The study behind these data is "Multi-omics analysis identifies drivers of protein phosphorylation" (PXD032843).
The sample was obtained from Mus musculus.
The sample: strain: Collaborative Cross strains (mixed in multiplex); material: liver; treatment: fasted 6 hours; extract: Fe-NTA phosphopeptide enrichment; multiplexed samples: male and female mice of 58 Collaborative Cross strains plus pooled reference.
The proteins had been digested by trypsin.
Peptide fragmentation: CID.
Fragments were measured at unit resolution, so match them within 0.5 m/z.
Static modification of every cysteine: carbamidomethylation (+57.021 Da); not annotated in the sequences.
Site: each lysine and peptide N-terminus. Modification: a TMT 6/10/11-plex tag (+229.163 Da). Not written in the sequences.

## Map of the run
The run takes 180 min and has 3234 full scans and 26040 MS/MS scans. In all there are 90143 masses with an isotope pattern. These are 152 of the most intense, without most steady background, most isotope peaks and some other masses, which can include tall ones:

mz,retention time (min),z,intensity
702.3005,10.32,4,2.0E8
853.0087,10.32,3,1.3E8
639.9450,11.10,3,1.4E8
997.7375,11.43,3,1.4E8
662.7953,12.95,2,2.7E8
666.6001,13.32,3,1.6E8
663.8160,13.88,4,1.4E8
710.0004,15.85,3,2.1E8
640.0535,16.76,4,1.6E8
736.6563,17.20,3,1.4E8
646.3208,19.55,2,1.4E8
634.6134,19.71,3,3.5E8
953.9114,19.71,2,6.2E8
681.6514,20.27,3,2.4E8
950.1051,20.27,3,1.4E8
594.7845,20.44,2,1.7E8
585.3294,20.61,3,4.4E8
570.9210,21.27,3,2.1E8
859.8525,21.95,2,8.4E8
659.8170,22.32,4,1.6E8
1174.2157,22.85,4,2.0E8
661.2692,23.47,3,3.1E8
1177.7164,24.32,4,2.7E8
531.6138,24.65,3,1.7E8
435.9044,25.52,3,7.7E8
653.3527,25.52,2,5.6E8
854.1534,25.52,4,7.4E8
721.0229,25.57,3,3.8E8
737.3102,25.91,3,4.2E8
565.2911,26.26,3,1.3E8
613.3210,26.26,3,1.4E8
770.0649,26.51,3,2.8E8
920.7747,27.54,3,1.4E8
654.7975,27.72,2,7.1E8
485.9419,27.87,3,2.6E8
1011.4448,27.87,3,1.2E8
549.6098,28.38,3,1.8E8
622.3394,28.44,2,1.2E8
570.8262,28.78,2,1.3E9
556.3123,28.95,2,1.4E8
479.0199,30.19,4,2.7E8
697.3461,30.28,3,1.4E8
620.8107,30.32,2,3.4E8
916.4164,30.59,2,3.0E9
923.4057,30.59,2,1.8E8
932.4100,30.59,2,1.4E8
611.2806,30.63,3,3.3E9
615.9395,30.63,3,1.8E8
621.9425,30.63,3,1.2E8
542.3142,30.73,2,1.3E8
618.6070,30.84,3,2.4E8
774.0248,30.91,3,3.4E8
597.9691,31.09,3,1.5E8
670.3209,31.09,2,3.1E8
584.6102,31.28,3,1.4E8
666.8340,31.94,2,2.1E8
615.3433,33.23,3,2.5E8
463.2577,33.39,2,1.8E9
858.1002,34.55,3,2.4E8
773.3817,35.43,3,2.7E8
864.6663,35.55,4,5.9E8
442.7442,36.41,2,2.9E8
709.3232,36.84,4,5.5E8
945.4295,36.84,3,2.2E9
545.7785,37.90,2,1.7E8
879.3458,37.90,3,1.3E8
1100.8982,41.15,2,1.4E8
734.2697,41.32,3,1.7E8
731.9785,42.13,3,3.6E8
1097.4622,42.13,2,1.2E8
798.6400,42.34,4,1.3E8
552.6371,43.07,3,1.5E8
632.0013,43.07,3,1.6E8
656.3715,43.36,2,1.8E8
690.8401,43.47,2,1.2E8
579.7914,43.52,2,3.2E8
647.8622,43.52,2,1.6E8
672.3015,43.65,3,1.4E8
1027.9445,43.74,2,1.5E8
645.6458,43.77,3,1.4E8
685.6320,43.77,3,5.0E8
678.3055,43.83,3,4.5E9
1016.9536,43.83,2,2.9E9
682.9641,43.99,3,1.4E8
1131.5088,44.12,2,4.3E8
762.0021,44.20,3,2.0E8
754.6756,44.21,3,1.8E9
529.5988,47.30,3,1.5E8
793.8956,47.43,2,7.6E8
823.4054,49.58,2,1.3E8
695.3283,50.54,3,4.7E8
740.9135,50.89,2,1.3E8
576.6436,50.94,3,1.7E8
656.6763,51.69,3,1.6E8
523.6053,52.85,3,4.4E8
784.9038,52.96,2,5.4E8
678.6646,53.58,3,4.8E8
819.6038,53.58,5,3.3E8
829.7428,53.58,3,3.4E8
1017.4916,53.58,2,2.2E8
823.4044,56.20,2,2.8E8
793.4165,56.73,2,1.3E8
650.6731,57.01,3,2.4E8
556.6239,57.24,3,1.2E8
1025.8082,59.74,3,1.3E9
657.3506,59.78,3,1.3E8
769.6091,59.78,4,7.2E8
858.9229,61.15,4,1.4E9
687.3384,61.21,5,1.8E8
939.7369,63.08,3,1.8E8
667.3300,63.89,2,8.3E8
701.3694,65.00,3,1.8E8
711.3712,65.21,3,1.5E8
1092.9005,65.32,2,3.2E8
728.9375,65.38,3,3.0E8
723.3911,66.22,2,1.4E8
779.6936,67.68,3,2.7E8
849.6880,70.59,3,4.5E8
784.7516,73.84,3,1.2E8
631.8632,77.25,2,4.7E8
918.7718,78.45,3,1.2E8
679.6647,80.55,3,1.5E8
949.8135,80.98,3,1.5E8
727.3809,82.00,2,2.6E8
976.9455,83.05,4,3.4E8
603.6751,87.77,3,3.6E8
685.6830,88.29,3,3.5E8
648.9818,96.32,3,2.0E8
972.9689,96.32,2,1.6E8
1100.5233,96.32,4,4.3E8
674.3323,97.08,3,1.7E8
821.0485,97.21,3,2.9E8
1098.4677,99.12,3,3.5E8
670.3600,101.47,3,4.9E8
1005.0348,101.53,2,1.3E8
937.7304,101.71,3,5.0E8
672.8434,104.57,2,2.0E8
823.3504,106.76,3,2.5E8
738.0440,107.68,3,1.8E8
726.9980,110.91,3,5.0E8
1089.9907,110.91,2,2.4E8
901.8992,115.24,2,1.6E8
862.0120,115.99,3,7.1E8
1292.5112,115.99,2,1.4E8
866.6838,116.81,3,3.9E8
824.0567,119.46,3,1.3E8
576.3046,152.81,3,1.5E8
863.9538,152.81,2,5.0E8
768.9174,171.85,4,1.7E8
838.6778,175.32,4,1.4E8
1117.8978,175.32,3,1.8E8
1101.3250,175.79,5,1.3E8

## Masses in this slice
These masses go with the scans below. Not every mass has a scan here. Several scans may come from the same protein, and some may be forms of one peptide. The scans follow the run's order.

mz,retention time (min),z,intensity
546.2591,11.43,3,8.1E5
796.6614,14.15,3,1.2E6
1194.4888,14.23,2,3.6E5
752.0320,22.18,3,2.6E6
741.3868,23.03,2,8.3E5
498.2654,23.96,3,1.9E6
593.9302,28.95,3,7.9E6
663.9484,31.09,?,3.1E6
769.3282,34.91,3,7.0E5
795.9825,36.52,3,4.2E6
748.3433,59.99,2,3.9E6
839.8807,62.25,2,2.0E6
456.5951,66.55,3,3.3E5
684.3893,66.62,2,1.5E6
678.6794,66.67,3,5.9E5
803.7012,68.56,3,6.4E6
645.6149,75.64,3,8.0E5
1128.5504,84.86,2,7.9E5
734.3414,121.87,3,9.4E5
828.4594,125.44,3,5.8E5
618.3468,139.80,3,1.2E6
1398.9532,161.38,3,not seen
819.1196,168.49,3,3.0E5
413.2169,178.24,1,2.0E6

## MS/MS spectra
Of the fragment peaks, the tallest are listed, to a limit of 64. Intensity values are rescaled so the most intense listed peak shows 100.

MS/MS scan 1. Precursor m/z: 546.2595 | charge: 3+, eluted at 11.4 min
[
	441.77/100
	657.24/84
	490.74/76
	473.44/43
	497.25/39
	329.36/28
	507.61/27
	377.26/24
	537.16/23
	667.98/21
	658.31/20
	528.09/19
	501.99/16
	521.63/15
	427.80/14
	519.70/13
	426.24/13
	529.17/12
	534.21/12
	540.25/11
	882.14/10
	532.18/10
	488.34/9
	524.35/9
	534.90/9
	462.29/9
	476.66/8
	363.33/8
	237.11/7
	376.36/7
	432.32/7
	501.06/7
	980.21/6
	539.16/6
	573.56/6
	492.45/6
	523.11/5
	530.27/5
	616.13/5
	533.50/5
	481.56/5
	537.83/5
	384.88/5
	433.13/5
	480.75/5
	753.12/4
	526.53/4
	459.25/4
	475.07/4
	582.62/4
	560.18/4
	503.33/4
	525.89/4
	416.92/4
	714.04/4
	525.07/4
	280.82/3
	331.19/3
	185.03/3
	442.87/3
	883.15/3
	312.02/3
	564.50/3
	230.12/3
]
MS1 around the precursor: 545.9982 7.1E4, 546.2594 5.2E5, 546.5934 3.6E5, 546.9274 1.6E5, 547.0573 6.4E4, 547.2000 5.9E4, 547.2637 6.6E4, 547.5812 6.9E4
Fragment ions:
329.36 → y4(2+)
376.36 → y1
377.26 → b5-H3PO4(2+)
426.24 → b5(2+)
432.32 → b2
441.77 → b6-H3PO4(2+)
462.29 → y6(2+)
473.44 → y2
490.74 → b6(2+)
519.70 → y7(2+)
534.21 → b8-H3PO4(2+)
539.16 → b7(2+)
540.25 → precursor-H2O(3+)
616.13 → b4-H3PO4
657.24 → y4
658.31 → y4 iso1
980.21 → b6
Candidate: SDS[Phospho]DHEPSPK 65%; S[Phospho]DSDHEPSPK 30%
Same sequence; the site is what is uncertain.

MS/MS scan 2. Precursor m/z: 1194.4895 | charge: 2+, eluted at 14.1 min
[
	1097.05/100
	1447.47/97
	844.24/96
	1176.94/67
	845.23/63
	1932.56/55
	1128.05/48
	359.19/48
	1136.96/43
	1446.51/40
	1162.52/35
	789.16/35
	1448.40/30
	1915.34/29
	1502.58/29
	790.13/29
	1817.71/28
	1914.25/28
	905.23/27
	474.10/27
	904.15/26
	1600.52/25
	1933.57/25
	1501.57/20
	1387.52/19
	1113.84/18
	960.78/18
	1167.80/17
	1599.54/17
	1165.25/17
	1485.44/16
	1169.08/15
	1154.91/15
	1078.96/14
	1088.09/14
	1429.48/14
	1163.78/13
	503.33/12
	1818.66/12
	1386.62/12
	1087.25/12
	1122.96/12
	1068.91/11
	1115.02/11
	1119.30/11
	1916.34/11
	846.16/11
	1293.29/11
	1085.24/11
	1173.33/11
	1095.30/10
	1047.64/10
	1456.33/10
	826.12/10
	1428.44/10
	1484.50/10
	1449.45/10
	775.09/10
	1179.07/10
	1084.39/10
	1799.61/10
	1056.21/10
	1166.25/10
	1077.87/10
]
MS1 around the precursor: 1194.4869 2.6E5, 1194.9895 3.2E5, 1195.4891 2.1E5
Fragment ions:
359.19 → y3
474.10 → y4
503.33 → b3
775.09 → b6
789.16 → y7
844.24 → b7-H3PO4
845.23 → b7-H3PO4 iso1
904.15 → y8
1085.24 → b10-H3PO4
1165.25 → b10-H2O
1166.25 → b10-H2O iso1
1386.62 → b13-H3PO4
1428.44 → y14-H2O
1429.48 → y14-NH3
1446.51 → y14
1484.50 → b13
1501.57 → b14-H3PO4
1599.54 → b14
1799.61 → b16
Candidate: GSEGSQS[Phospho]PGSSVDDAEDDPSR 90%; GSEGS[Phospho]QSPGSSVDDAEDDPSR 5%
Same sequence; the site is what is uncertain.

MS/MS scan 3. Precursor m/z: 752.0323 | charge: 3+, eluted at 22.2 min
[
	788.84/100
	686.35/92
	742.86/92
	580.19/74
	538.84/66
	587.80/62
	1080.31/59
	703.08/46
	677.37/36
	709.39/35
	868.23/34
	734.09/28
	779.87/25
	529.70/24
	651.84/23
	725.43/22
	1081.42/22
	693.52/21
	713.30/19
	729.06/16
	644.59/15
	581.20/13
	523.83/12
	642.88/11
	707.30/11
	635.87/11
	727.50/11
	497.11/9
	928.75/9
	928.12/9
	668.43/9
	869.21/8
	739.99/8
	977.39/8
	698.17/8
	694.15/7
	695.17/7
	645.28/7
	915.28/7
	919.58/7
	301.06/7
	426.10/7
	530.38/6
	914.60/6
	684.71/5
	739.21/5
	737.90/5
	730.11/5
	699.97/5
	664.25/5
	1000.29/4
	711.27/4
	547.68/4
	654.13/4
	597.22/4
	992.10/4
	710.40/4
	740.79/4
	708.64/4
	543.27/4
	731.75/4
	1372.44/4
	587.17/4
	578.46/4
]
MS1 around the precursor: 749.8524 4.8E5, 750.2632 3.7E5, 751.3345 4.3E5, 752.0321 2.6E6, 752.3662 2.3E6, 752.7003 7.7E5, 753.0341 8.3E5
Fragment ions:
301.06 → b1
426.10 → y4
529.70 → y15(3+)
538.84 → y11-H3PO4(2+) or y10(2+)
580.19 → y6
581.20 → y6 iso1
587.80 → y11(2+)
597.22 → b5
651.84 → y20(3+)
668.43 → b6
684.71 → y13-H2O(2+)
693.52 → y13(2+)
709.39 → y14-H3PO4(2+)
729.06 → y7-H2O
739.21 → b7
788.84 → b15-H3PO4(2+)
868.23 → b8
869.21 → b8 iso1
928.75 → y19(2+)
977.39 → y20(2+)
1080.31 → b10
1081.42 → b10 iso1
Candidate: APAGAAAEPDPSRSS[Phospho]PGPGPR 90%

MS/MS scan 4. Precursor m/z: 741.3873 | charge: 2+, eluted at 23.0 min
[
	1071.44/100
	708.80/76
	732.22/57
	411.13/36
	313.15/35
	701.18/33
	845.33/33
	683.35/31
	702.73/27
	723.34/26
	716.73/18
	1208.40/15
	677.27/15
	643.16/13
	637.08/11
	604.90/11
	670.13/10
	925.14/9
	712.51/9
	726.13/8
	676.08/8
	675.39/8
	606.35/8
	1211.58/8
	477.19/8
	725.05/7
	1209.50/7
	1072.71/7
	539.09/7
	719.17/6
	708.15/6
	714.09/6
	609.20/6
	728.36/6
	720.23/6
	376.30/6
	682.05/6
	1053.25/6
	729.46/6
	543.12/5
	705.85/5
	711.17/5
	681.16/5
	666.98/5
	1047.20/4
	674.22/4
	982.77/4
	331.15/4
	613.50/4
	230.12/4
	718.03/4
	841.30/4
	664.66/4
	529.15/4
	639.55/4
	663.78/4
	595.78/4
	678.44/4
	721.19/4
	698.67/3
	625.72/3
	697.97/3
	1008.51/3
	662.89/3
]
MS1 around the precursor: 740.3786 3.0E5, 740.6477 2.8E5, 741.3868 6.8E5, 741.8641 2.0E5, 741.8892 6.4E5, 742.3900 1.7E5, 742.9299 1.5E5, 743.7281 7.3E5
Fragment ions:
376.30 → y1
411.13 → b1
477.19 → y2
539.09 → b3-H3PO4
606.35 → y3
609.20 → a3
637.08 → b3
677.27 → y4
678.44 → y4 iso1
732.22 → precursor-H2O(2+)
845.33 → y6
1008.51 → b8-H3PO4
1071.44 → y8
Candidate: T[Phospho]PEPAAETK 98%

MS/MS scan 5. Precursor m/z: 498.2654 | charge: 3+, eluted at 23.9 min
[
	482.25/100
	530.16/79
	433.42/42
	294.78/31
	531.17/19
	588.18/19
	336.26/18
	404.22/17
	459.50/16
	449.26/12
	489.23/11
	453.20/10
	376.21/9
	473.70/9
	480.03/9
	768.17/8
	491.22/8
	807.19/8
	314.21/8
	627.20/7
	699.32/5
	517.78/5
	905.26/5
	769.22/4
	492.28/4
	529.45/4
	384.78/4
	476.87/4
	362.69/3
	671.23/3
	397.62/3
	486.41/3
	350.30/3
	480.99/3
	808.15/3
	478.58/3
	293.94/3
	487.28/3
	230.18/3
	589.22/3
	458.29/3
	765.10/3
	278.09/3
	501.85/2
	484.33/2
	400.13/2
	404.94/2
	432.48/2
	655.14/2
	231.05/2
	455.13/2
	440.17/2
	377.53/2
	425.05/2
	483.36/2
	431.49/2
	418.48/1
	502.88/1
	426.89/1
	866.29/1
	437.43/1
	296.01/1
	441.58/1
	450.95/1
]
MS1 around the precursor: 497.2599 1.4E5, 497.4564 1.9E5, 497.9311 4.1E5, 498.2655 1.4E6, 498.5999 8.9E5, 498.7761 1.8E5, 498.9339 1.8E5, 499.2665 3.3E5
Fragment ions:
294.78 → y3(2+)
314.21 → b4(2+)
336.26 → y4-H3PO4(2+)
362.69 → b5(2+)
376.21 → y1
384.78 → y5-H3PO4(2+)
404.22 → b6-H3PO4(2+)
433.42 → y5(2+) or y6-H3PO4(2+)
453.20 → b6(2+)
473.70 → y6-NH3(2+) or y6-H2O(2+)
482.25 → y6(2+)
491.22 → y2
517.78 → y7(2+)
530.16 → b3
531.17 → b3 iso1
588.18 → y3
589.22 → y3 iso1
627.20 → b4
671.23 → y4-H3PO4
866.29 → y5
905.26 → b6
Candidate: TQAPPT[Phospho]PDK 99%

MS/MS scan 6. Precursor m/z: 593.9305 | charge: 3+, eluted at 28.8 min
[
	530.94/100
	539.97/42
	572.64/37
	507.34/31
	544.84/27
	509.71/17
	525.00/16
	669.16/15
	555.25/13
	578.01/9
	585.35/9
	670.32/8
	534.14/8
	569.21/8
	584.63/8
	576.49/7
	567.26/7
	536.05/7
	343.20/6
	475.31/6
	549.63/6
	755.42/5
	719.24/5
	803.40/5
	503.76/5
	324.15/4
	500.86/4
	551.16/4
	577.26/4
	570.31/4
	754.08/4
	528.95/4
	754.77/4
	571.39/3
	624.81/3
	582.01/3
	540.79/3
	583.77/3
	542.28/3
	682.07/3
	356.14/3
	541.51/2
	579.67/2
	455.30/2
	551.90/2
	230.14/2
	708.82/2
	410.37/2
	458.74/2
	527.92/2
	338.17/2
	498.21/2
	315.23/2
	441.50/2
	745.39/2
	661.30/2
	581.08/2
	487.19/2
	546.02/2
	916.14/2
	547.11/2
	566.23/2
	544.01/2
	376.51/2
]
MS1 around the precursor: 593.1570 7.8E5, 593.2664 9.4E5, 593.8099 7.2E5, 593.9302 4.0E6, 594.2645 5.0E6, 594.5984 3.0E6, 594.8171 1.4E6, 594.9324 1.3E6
Fragment ions:
315.23 → a1
343.20 → b1
410.37 → y7(2+)
458.74 → y8(2+)
500.86 → b7-H3PO4(2+)
507.34 → y9(2+)
572.64 → a3
624.81 → b9-H3PO4(2+)
669.16 → b4-H3PO4
670.32 → b4-H3PO4 iso1
719.24 → y12(2+)
803.40 → b12(2+)
Candidate: IPCS[Phospho]PPHTM[Oxidation]GSDR 99%

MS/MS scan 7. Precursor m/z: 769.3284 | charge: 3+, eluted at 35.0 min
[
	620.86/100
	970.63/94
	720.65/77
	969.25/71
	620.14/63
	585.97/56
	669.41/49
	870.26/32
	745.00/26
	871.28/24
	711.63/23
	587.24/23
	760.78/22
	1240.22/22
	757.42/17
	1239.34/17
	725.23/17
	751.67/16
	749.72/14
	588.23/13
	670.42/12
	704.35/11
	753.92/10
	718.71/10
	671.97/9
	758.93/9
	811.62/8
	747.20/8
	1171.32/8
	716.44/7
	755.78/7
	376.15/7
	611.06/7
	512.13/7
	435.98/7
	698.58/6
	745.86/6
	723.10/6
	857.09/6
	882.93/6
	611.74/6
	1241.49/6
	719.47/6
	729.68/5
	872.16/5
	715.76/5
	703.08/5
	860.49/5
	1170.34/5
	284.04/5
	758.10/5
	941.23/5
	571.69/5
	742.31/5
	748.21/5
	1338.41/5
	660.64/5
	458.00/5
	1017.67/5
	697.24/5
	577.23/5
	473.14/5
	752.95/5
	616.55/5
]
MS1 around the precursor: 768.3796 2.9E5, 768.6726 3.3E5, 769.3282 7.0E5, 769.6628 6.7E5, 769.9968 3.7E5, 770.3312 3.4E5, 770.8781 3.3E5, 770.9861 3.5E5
Fragment ions:
458.00 → b2
512.13 → y4
571.69 → y10-H3PO4(2+)
587.24 → b3
620.86 → y10(2+)
669.41 → y11(2+) or b11-H3PO4(2+)
718.71 → y12(2+) or b11(2+)
811.62 → y14(2+)
860.49 → y15(2+)
870.26 → b6
969.25 → b7
1017.67 → b17-H3PO4(2+)
1239.34 → y11-H3PO4
1240.22 → y10
1338.41 → y12-H3PO4
Candidate: DLEPGEVPSDS[Phospho]DEDAEHR 75%; DLEPGEVPS[Phospho]DSDEDAEHR 20%
Same sequence; the site is what is uncertain.

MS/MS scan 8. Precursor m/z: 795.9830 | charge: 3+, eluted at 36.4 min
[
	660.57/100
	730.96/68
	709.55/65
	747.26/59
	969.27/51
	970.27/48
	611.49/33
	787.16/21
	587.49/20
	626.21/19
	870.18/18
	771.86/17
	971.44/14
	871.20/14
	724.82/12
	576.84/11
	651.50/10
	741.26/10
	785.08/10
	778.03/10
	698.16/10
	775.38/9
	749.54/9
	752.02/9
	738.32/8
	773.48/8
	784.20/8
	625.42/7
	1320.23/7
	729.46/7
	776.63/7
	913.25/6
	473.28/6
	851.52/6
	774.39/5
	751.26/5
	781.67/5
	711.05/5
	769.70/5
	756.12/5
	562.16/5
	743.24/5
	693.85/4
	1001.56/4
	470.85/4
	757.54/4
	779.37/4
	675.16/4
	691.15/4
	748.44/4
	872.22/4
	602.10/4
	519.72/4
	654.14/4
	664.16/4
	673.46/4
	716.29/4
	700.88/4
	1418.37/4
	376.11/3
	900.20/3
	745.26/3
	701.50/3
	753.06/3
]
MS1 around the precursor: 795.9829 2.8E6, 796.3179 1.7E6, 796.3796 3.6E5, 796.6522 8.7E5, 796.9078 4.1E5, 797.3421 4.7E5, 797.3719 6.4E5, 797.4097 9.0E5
Fragment ions:
470.85 → y8-H3PO4(2+)
519.72 → y8(2+)
576.84 → y9(2+)
611.49 → y10-H3PO4(2+)
626.21 → b10-H3PO4(2+)
651.50 → y10-H2O(2+)
660.57 → y10(2+)
738.32 → y6-H2O
741.26 → b5
756.12 → y6
870.18 → b6
900.20 → y15(2+)
969.27 → b7
1320.23 → y10
1418.37 → y12-H3PO4
Candidate: DLEPGEVPS[Phospho]DS[Phospho]DEDAEHR 99%

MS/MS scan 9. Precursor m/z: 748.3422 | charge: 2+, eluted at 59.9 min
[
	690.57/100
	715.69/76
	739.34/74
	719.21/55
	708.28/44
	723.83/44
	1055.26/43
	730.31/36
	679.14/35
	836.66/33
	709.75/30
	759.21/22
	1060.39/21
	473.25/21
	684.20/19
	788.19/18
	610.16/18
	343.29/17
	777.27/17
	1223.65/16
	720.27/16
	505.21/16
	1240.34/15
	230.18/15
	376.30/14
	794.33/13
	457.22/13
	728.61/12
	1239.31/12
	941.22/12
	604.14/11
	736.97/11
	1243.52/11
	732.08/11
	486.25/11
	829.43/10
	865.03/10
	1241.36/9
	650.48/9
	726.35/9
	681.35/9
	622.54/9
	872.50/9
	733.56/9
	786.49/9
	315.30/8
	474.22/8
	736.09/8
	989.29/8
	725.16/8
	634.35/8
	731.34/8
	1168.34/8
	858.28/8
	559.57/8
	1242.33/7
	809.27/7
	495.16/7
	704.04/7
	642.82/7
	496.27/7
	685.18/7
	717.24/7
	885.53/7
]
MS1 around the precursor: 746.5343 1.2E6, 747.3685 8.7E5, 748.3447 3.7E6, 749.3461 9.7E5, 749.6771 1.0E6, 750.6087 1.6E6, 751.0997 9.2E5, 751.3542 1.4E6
Fragment ions:
315.30 → a1
343.29 → b1
457.22 → b2
604.14 → b3
610.16 → y5
679.14 → y6-H3PO4
719.21 → b4
720.27 → b4 iso1
739.34 → precursor-H2O(2+)
759.21 → y6-H2O
777.27 → y6
788.19 → b5-H3PO4
794.33 → y7-H3PO4
858.28 → a5
941.22 → y8-H3PO4
989.29 → b7-H3PO4
1055.26 → y9-H3PO4
1060.39 → b8-H3PO4
1223.65 → b9-H3PO4
Candidate: INFDS[Phospho]NSAYR 95%; INFDSNS[Phospho]AYR 5%
Same sequence; the site is what is uncertain.

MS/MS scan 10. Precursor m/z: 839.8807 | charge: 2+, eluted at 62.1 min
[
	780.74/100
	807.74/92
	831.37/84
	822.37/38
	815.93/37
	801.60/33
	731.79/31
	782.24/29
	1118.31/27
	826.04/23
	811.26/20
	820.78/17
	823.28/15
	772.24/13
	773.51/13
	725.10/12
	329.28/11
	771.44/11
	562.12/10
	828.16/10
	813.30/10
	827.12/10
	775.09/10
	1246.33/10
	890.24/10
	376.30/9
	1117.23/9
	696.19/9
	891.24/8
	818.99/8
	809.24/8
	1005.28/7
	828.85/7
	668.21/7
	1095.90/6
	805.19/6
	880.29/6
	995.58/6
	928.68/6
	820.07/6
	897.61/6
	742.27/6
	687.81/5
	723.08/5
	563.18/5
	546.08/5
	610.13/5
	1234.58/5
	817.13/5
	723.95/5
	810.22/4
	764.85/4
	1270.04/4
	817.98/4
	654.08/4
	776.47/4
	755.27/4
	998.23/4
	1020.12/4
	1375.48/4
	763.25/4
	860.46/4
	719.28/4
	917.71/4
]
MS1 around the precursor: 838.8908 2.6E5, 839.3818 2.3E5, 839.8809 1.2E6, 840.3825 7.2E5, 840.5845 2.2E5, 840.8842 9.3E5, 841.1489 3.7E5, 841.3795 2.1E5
Fragment ions: no ion series assigned
Candidate: no reliable match

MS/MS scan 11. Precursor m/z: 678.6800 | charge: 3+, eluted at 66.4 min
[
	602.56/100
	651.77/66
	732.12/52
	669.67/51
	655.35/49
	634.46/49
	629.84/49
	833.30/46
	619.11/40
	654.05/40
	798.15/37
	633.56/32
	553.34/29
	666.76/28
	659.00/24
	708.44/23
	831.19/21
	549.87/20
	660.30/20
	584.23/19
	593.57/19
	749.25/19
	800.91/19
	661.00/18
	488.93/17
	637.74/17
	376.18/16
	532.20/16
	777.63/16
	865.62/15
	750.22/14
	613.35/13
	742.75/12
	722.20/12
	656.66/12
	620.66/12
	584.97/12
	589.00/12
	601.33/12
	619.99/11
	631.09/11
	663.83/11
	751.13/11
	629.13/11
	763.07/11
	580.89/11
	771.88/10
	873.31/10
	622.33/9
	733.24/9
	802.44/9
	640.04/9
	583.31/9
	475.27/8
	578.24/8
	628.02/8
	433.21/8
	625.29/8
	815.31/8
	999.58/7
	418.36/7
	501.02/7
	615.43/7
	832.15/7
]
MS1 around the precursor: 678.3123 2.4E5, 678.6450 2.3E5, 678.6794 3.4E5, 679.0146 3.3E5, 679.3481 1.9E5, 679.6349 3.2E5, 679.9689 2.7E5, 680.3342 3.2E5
Fragment ions:
532.20 → y5
553.34 → b9-H3PO4(2+)
602.56 → b9(2+) or b10-H3PO4(2+)
619.11 → y6
619.99 → y6 iso1
628.02 → y12(2+)
651.77 → b10(2+)
708.44 → b11(2+)
732.12 → y7
733.24 → y7 iso1
831.19 → y8
832.15 → y8 iso1
873.31 → b14(2+)
Candidate: HVILSGS[Phospho]AEVISNEGGR 80%; HVILS[Phospho]GSAEVISNEGGR 20%
Same sequence; the site is what is uncertain.

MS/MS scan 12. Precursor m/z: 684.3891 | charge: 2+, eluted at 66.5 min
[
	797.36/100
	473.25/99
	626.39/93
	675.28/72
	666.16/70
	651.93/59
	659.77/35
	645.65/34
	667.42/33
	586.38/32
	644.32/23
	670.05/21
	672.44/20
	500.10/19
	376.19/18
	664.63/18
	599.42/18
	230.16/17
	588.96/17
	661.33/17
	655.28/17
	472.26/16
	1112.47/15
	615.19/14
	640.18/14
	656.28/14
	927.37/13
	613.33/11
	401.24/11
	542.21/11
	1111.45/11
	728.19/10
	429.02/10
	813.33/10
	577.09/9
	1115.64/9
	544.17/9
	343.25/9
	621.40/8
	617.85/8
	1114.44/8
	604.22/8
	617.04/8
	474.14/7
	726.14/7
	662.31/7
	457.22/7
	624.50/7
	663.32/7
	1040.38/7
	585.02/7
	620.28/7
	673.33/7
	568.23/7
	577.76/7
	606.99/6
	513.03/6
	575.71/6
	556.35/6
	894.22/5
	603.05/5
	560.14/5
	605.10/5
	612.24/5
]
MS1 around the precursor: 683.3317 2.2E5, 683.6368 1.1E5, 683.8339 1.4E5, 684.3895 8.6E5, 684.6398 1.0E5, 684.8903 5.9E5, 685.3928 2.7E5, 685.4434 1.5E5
Fragment ions:
343.25 → b1
376.19 → y1
429.02 → a2
457.22 → b2
473.25 → y2
474.14 → y2 iso1
542.21 → y3-H3PO4
544.17 → b3
615.19 → b4
640.18 → y3
655.28 → y4-H3PO4
675.28 → precursor-H2O(2+)
728.19 → b5
797.36 → b6-H3PO4
813.33 → y6-H3PO4
927.37 → y7-H3PO4
Candidate: LNSALS[Phospho]PK 99%

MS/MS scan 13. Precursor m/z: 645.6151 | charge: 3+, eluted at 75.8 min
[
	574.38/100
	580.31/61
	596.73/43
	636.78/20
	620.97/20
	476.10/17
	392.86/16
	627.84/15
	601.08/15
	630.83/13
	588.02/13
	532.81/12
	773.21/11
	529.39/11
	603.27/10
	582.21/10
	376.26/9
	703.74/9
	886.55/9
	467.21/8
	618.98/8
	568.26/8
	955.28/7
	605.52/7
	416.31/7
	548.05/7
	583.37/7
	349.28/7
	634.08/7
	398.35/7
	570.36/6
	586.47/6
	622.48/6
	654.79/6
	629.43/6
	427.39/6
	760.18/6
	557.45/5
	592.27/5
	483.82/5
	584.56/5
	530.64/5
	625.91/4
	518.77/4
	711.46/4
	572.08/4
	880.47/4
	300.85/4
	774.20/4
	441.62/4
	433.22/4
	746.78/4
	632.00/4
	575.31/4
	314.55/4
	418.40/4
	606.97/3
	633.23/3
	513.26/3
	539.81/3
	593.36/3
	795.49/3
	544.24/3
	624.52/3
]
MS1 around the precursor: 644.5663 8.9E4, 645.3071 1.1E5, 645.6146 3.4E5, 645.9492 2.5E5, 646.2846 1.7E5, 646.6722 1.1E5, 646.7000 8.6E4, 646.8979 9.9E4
Fragment ions:
349.28 → b4-H3PO4(2+)
392.86 → b5-H3PO4(2+)
416.31 → y4
529.39 → y5
532.81 → b7-H3PO4(2+)
582.21 → b7(2+)
703.74 → b9(2+)
711.46 → b10-H3PO4(2+)
746.78 → b11-H3PO4(2+)
773.21 → y13(2+)
795.49 → b4
886.55 → y8
Candidate: CTHS[Phospho]SS[Phospho]IEDLALGR 55%; CT[Phospho]HSSS[Phospho]IEDLALGR 20%; CTHSS[Phospho]S[Phospho]IEDLALGR 20%
Same sequence; the site is what is uncertain.

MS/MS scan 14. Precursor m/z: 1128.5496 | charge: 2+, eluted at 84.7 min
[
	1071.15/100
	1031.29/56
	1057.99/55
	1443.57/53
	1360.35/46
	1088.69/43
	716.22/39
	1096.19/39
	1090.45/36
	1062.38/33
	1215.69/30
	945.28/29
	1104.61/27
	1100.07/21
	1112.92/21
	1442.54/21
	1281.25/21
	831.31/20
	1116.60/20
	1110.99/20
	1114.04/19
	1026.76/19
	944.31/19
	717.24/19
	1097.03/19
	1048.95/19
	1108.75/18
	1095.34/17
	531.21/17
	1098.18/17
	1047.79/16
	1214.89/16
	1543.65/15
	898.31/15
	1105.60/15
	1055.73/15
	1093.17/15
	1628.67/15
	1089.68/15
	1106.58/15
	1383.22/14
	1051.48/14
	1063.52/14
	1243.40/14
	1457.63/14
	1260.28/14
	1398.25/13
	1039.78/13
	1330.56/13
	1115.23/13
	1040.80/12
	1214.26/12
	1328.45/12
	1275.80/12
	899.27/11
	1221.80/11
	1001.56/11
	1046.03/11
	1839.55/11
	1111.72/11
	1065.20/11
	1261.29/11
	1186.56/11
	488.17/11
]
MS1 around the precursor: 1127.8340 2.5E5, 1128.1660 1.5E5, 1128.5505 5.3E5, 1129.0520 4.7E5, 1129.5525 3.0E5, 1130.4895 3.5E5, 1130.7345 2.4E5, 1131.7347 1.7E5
Fragment ions:
488.17 → b2
531.21 → y4
716.22 → y6
717.24 → y6 iso1
831.31 → b5
898.31 → y8-H3PO4
944.31 → b6
1243.40 → b9-NH3
1442.54 → b11-H3PO4
Candidate: EEQSQITSQVT[Phospho]GQIGWR 70%; EEQSQITS[Phospho]QVTGQIGWR 15%
Same sequence; the site is what is uncertain.

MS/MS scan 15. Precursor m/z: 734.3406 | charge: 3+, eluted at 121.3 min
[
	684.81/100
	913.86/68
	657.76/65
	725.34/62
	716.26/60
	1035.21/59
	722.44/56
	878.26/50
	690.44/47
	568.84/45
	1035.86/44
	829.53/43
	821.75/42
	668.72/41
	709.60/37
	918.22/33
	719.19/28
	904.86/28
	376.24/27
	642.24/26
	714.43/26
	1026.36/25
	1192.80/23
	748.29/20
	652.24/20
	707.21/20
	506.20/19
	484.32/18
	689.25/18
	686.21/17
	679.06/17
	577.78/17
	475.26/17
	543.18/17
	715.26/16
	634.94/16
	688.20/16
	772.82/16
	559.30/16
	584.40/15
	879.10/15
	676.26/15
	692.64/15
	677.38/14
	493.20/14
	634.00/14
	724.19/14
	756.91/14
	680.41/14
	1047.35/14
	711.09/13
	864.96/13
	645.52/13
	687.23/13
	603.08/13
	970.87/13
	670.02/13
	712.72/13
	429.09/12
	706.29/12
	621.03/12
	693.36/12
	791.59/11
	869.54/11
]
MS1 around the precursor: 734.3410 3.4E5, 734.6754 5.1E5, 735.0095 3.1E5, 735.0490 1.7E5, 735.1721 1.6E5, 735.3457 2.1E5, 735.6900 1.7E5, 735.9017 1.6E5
Fragment ions:
559.30 → y5
568.84 → b9-H2O(2+)
577.78 → b9(2+)
642.24 → b10(2+)
688.20 → y6
714.43 → b5
821.75 → b13(2+)
829.53 → b6
864.96 → b15-H3PO4(2+)
869.54 → b14-H2O(2+)
878.26 → b14(2+)
913.86 → b15(2+)
918.22 → y8
970.87 → b16(2+)
1035.86 → b17(2+)
1047.35 → y9
Candidate: ITVNGDS[Phospho]SAETEELANEI 45%; ITVNGDSS[Phospho]AETEELANEI 45%
Same sequence; the site is what is uncertain.

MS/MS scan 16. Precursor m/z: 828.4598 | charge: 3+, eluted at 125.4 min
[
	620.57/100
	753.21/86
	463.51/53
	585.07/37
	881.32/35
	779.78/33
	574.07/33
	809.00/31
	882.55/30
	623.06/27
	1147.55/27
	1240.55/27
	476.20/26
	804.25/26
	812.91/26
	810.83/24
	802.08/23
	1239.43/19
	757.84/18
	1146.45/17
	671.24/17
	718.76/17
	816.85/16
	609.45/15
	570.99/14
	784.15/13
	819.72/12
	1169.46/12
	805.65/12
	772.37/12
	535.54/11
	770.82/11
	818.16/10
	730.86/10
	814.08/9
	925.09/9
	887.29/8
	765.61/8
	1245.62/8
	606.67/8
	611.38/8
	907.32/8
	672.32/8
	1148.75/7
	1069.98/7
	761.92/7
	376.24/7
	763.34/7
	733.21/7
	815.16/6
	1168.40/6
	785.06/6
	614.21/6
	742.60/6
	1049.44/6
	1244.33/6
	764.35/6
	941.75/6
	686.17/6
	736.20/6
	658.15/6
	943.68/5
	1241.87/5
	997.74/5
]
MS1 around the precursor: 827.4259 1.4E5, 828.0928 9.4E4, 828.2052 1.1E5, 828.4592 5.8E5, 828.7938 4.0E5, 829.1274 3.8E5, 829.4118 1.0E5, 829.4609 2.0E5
Fragment ions:
463.51 → b6(2+)
535.54 → b8(2+)
574.07 → y11(2+)
585.07 → b9(2+)
609.45 → y13-H3PO4(2+)
620.57 → b10(2+)
623.06 → y12(2+)
658.15 → y13(2+)
671.24 → y7
672.32 → y7 iso1
730.86 → y16-H3PO4(2+)
736.20 → y15(2+)
753.21 → b13-H3PO4(2+)
770.82 → y16-H2O(2+)
779.78 → y16(2+)
784.15 → y8
785.06 → y8 iso1
802.08 → b13(2+)
881.32 → y9
887.29 → y18(2+)
943.68 → b18-H3PO4(2+)
1147.55 → y11
1168.40 → b9
1239.43 → b10
1244.33 → y12
Candidate: VREPVDSGVAPVS[Phospho]PLGGGVILR 99%

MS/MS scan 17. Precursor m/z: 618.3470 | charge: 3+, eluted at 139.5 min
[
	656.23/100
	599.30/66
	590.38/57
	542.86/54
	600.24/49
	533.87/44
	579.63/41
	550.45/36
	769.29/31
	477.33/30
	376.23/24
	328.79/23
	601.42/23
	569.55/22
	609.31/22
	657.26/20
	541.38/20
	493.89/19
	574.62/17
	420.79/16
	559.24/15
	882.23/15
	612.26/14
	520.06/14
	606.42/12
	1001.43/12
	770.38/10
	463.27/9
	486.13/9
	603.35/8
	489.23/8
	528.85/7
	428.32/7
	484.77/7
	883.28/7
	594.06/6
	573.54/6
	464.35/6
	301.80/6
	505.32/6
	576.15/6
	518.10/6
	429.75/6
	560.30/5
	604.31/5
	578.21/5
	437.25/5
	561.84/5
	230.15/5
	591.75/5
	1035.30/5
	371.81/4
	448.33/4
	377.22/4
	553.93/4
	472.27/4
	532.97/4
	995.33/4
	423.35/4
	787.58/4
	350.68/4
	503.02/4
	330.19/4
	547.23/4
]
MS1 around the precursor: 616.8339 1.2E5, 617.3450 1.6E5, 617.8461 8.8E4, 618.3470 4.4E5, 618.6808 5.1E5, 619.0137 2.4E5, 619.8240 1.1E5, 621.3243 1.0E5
Fragment ions:
301.80 → b3-H3PO4(2+)
328.79 → y6(2+)
330.19 → b4-H3PO4(2+)
350.68 → b3(2+)
376.23 → y7-H2O(2+)
429.75 → b5(2+)
437.25 → b6-H3PO4(2+)
486.13 → b6(2+)
493.89 → b7-H3PO4(2+)
505.32 → a2
533.87 → b7-H2O(2+)
542.86 → b7(2+)
550.45 → b8-H3PO4(2+)
559.24 → y5
560.30 → y5 iso1
590.38 → b8-H2O(2+)
599.30 → b8(2+)
656.23 → y6
657.26 → y6 iso1
769.29 → y7
770.38 → y7 iso1
882.23 → y8
883.28 → y8 iso1
Candidate: RFS[Phospho]GTLLLPPLSSR 95%

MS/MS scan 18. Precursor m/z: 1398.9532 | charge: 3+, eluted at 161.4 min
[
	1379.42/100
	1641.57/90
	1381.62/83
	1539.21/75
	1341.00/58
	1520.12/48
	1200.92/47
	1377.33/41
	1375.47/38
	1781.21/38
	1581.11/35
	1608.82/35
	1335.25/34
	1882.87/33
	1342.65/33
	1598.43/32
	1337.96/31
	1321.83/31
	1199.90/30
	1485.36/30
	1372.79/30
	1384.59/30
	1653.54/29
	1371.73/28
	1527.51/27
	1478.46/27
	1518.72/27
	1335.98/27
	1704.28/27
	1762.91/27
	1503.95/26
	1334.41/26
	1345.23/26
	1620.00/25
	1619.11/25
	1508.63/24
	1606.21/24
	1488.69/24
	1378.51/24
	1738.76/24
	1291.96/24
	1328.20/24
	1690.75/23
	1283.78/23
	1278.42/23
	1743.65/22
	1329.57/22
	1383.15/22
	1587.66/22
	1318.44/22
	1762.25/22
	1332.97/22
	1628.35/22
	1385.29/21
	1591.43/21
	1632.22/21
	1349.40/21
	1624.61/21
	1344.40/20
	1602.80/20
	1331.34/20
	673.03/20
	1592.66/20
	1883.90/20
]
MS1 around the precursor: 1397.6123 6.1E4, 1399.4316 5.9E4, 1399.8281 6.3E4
Fragment ions: no ion series assigned
Candidate: unknown

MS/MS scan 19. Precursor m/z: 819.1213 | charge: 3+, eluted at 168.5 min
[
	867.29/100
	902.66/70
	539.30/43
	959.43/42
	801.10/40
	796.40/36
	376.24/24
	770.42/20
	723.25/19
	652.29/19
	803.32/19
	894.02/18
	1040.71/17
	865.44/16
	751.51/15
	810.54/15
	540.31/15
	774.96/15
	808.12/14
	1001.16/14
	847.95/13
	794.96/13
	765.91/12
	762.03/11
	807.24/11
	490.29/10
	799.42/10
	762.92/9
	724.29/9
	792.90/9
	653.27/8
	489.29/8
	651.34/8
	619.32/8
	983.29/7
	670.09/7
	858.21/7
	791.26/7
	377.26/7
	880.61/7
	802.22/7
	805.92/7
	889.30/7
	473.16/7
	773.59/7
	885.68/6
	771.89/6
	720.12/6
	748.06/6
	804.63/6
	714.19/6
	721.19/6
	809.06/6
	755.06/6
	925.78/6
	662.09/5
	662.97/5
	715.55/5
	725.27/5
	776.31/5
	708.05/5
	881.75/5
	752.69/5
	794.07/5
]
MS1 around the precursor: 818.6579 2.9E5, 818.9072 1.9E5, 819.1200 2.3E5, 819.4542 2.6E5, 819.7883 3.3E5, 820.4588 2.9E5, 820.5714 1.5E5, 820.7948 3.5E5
Fragment ions:
376.24 → y1
377.26 → y1 iso1
539.30 → y2 or b3
652.29 → y3
653.27 → y3 iso1
723.25 → y4
724.29 → y4 iso1
751.51 → b5
752.69 → b5 iso1
810.54 → b12(2+)
865.44 → b6
867.29 → b13(2+)
902.66 → b14(2+)
959.43 → y14(2+) or b15(2+)
1040.71 → b16(2+)
Candidate: VPIVINPNAY[Phospho]DNLAIYK 90%

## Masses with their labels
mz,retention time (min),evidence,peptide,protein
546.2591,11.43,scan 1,SDS[Phospho]DHEPSPK (site uncertain),Pde4c
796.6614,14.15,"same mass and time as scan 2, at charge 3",GSEGSQS[Phospho]PGSSVDDAEDDPSR (site uncertain),Zfpm1
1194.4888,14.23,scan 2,GSEGSQS[Phospho]PGSSVDDAEDDPSR (site uncertain),Zfpm1
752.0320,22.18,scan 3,APAGAAAEPDPSRSS[Phospho]PGPGPR,Zfpm1
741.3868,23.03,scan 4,T[Phospho]PEPAAETK,Spen
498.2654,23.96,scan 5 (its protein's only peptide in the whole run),TQAPPT[Phospho]PDK,Slc12a7 (rests on one peptide)
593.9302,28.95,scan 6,IPCS[Phospho]PPHTM[Oxidation]GSDR,Pde4c
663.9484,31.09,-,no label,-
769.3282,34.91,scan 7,DLEPGEVPSDS[Phospho]DEDAEHR (site uncertain),Spen
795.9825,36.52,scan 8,DLEPGEVPS[Phospho]DS[Phospho]DEDAEHR,Spen
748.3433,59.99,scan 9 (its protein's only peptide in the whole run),INFDS[Phospho]NSAYR (site uncertain),Sucla2 (rests on one peptide)
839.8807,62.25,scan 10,no label,-
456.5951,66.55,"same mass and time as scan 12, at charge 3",LNSALS[Phospho]PK,Spen
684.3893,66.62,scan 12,LNSALS[Phospho]PK,Spen
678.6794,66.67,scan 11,HVILSGS[Phospho]AEVISNEGGR (site uncertain),Peak1
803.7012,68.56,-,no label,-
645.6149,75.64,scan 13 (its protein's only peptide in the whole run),CTHS[Phospho]SS[Phospho]IEDLALGR (site uncertain),C1galt1 (rests on one peptide)
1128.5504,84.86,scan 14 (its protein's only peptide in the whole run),EEQSQITSQVT[Phospho]GQIGWR (site uncertain),Ap2m1 (rests on one peptide)
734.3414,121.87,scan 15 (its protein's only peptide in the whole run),ITVNGDS[Phospho]SAETEELANEI (site uncertain),Naa15 (rests on one peptide)
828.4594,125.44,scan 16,VREPVDSGVAPVS[Phospho]PLGGGVILR,Pde4c
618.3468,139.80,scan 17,RFS[Phospho]GTLLLPPLSSR,Pde4c
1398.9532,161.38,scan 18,no label,-
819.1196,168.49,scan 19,VPIVINPNAY[Phospho]DNLAIYK,Peak1
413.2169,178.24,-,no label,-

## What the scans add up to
- Scans 1, 6, 16 and 17: 4 peptides of 3',5'-cyclic-AMP phosphodiesterase 4C (Pde4c, Q3UEI1). These scans cover residues 16-51, 126-135 and 639-651 of its 686 residues.
- Scans 2 and 3: 2 peptides of Zinc finger protein ZFPM1 (Zfpm1, O35615). These scans cover residues 637-657 and 675-695 of its 995 residues.
- Scans 4, 7, 8 and 12: 3 peptides of Msx2-interacting protein (Spen, Q62504). These scans cover residues 1072-1079, 1387-1404 and 1634-1642 of its 3644 residues.
- Scans 11 and 19: 2 peptides of Inactive tyrosine-protein kinase PEAK1 (Peak1, Q69Z38). These scans cover residues 209-225 and 623-639 of its 1735 residues.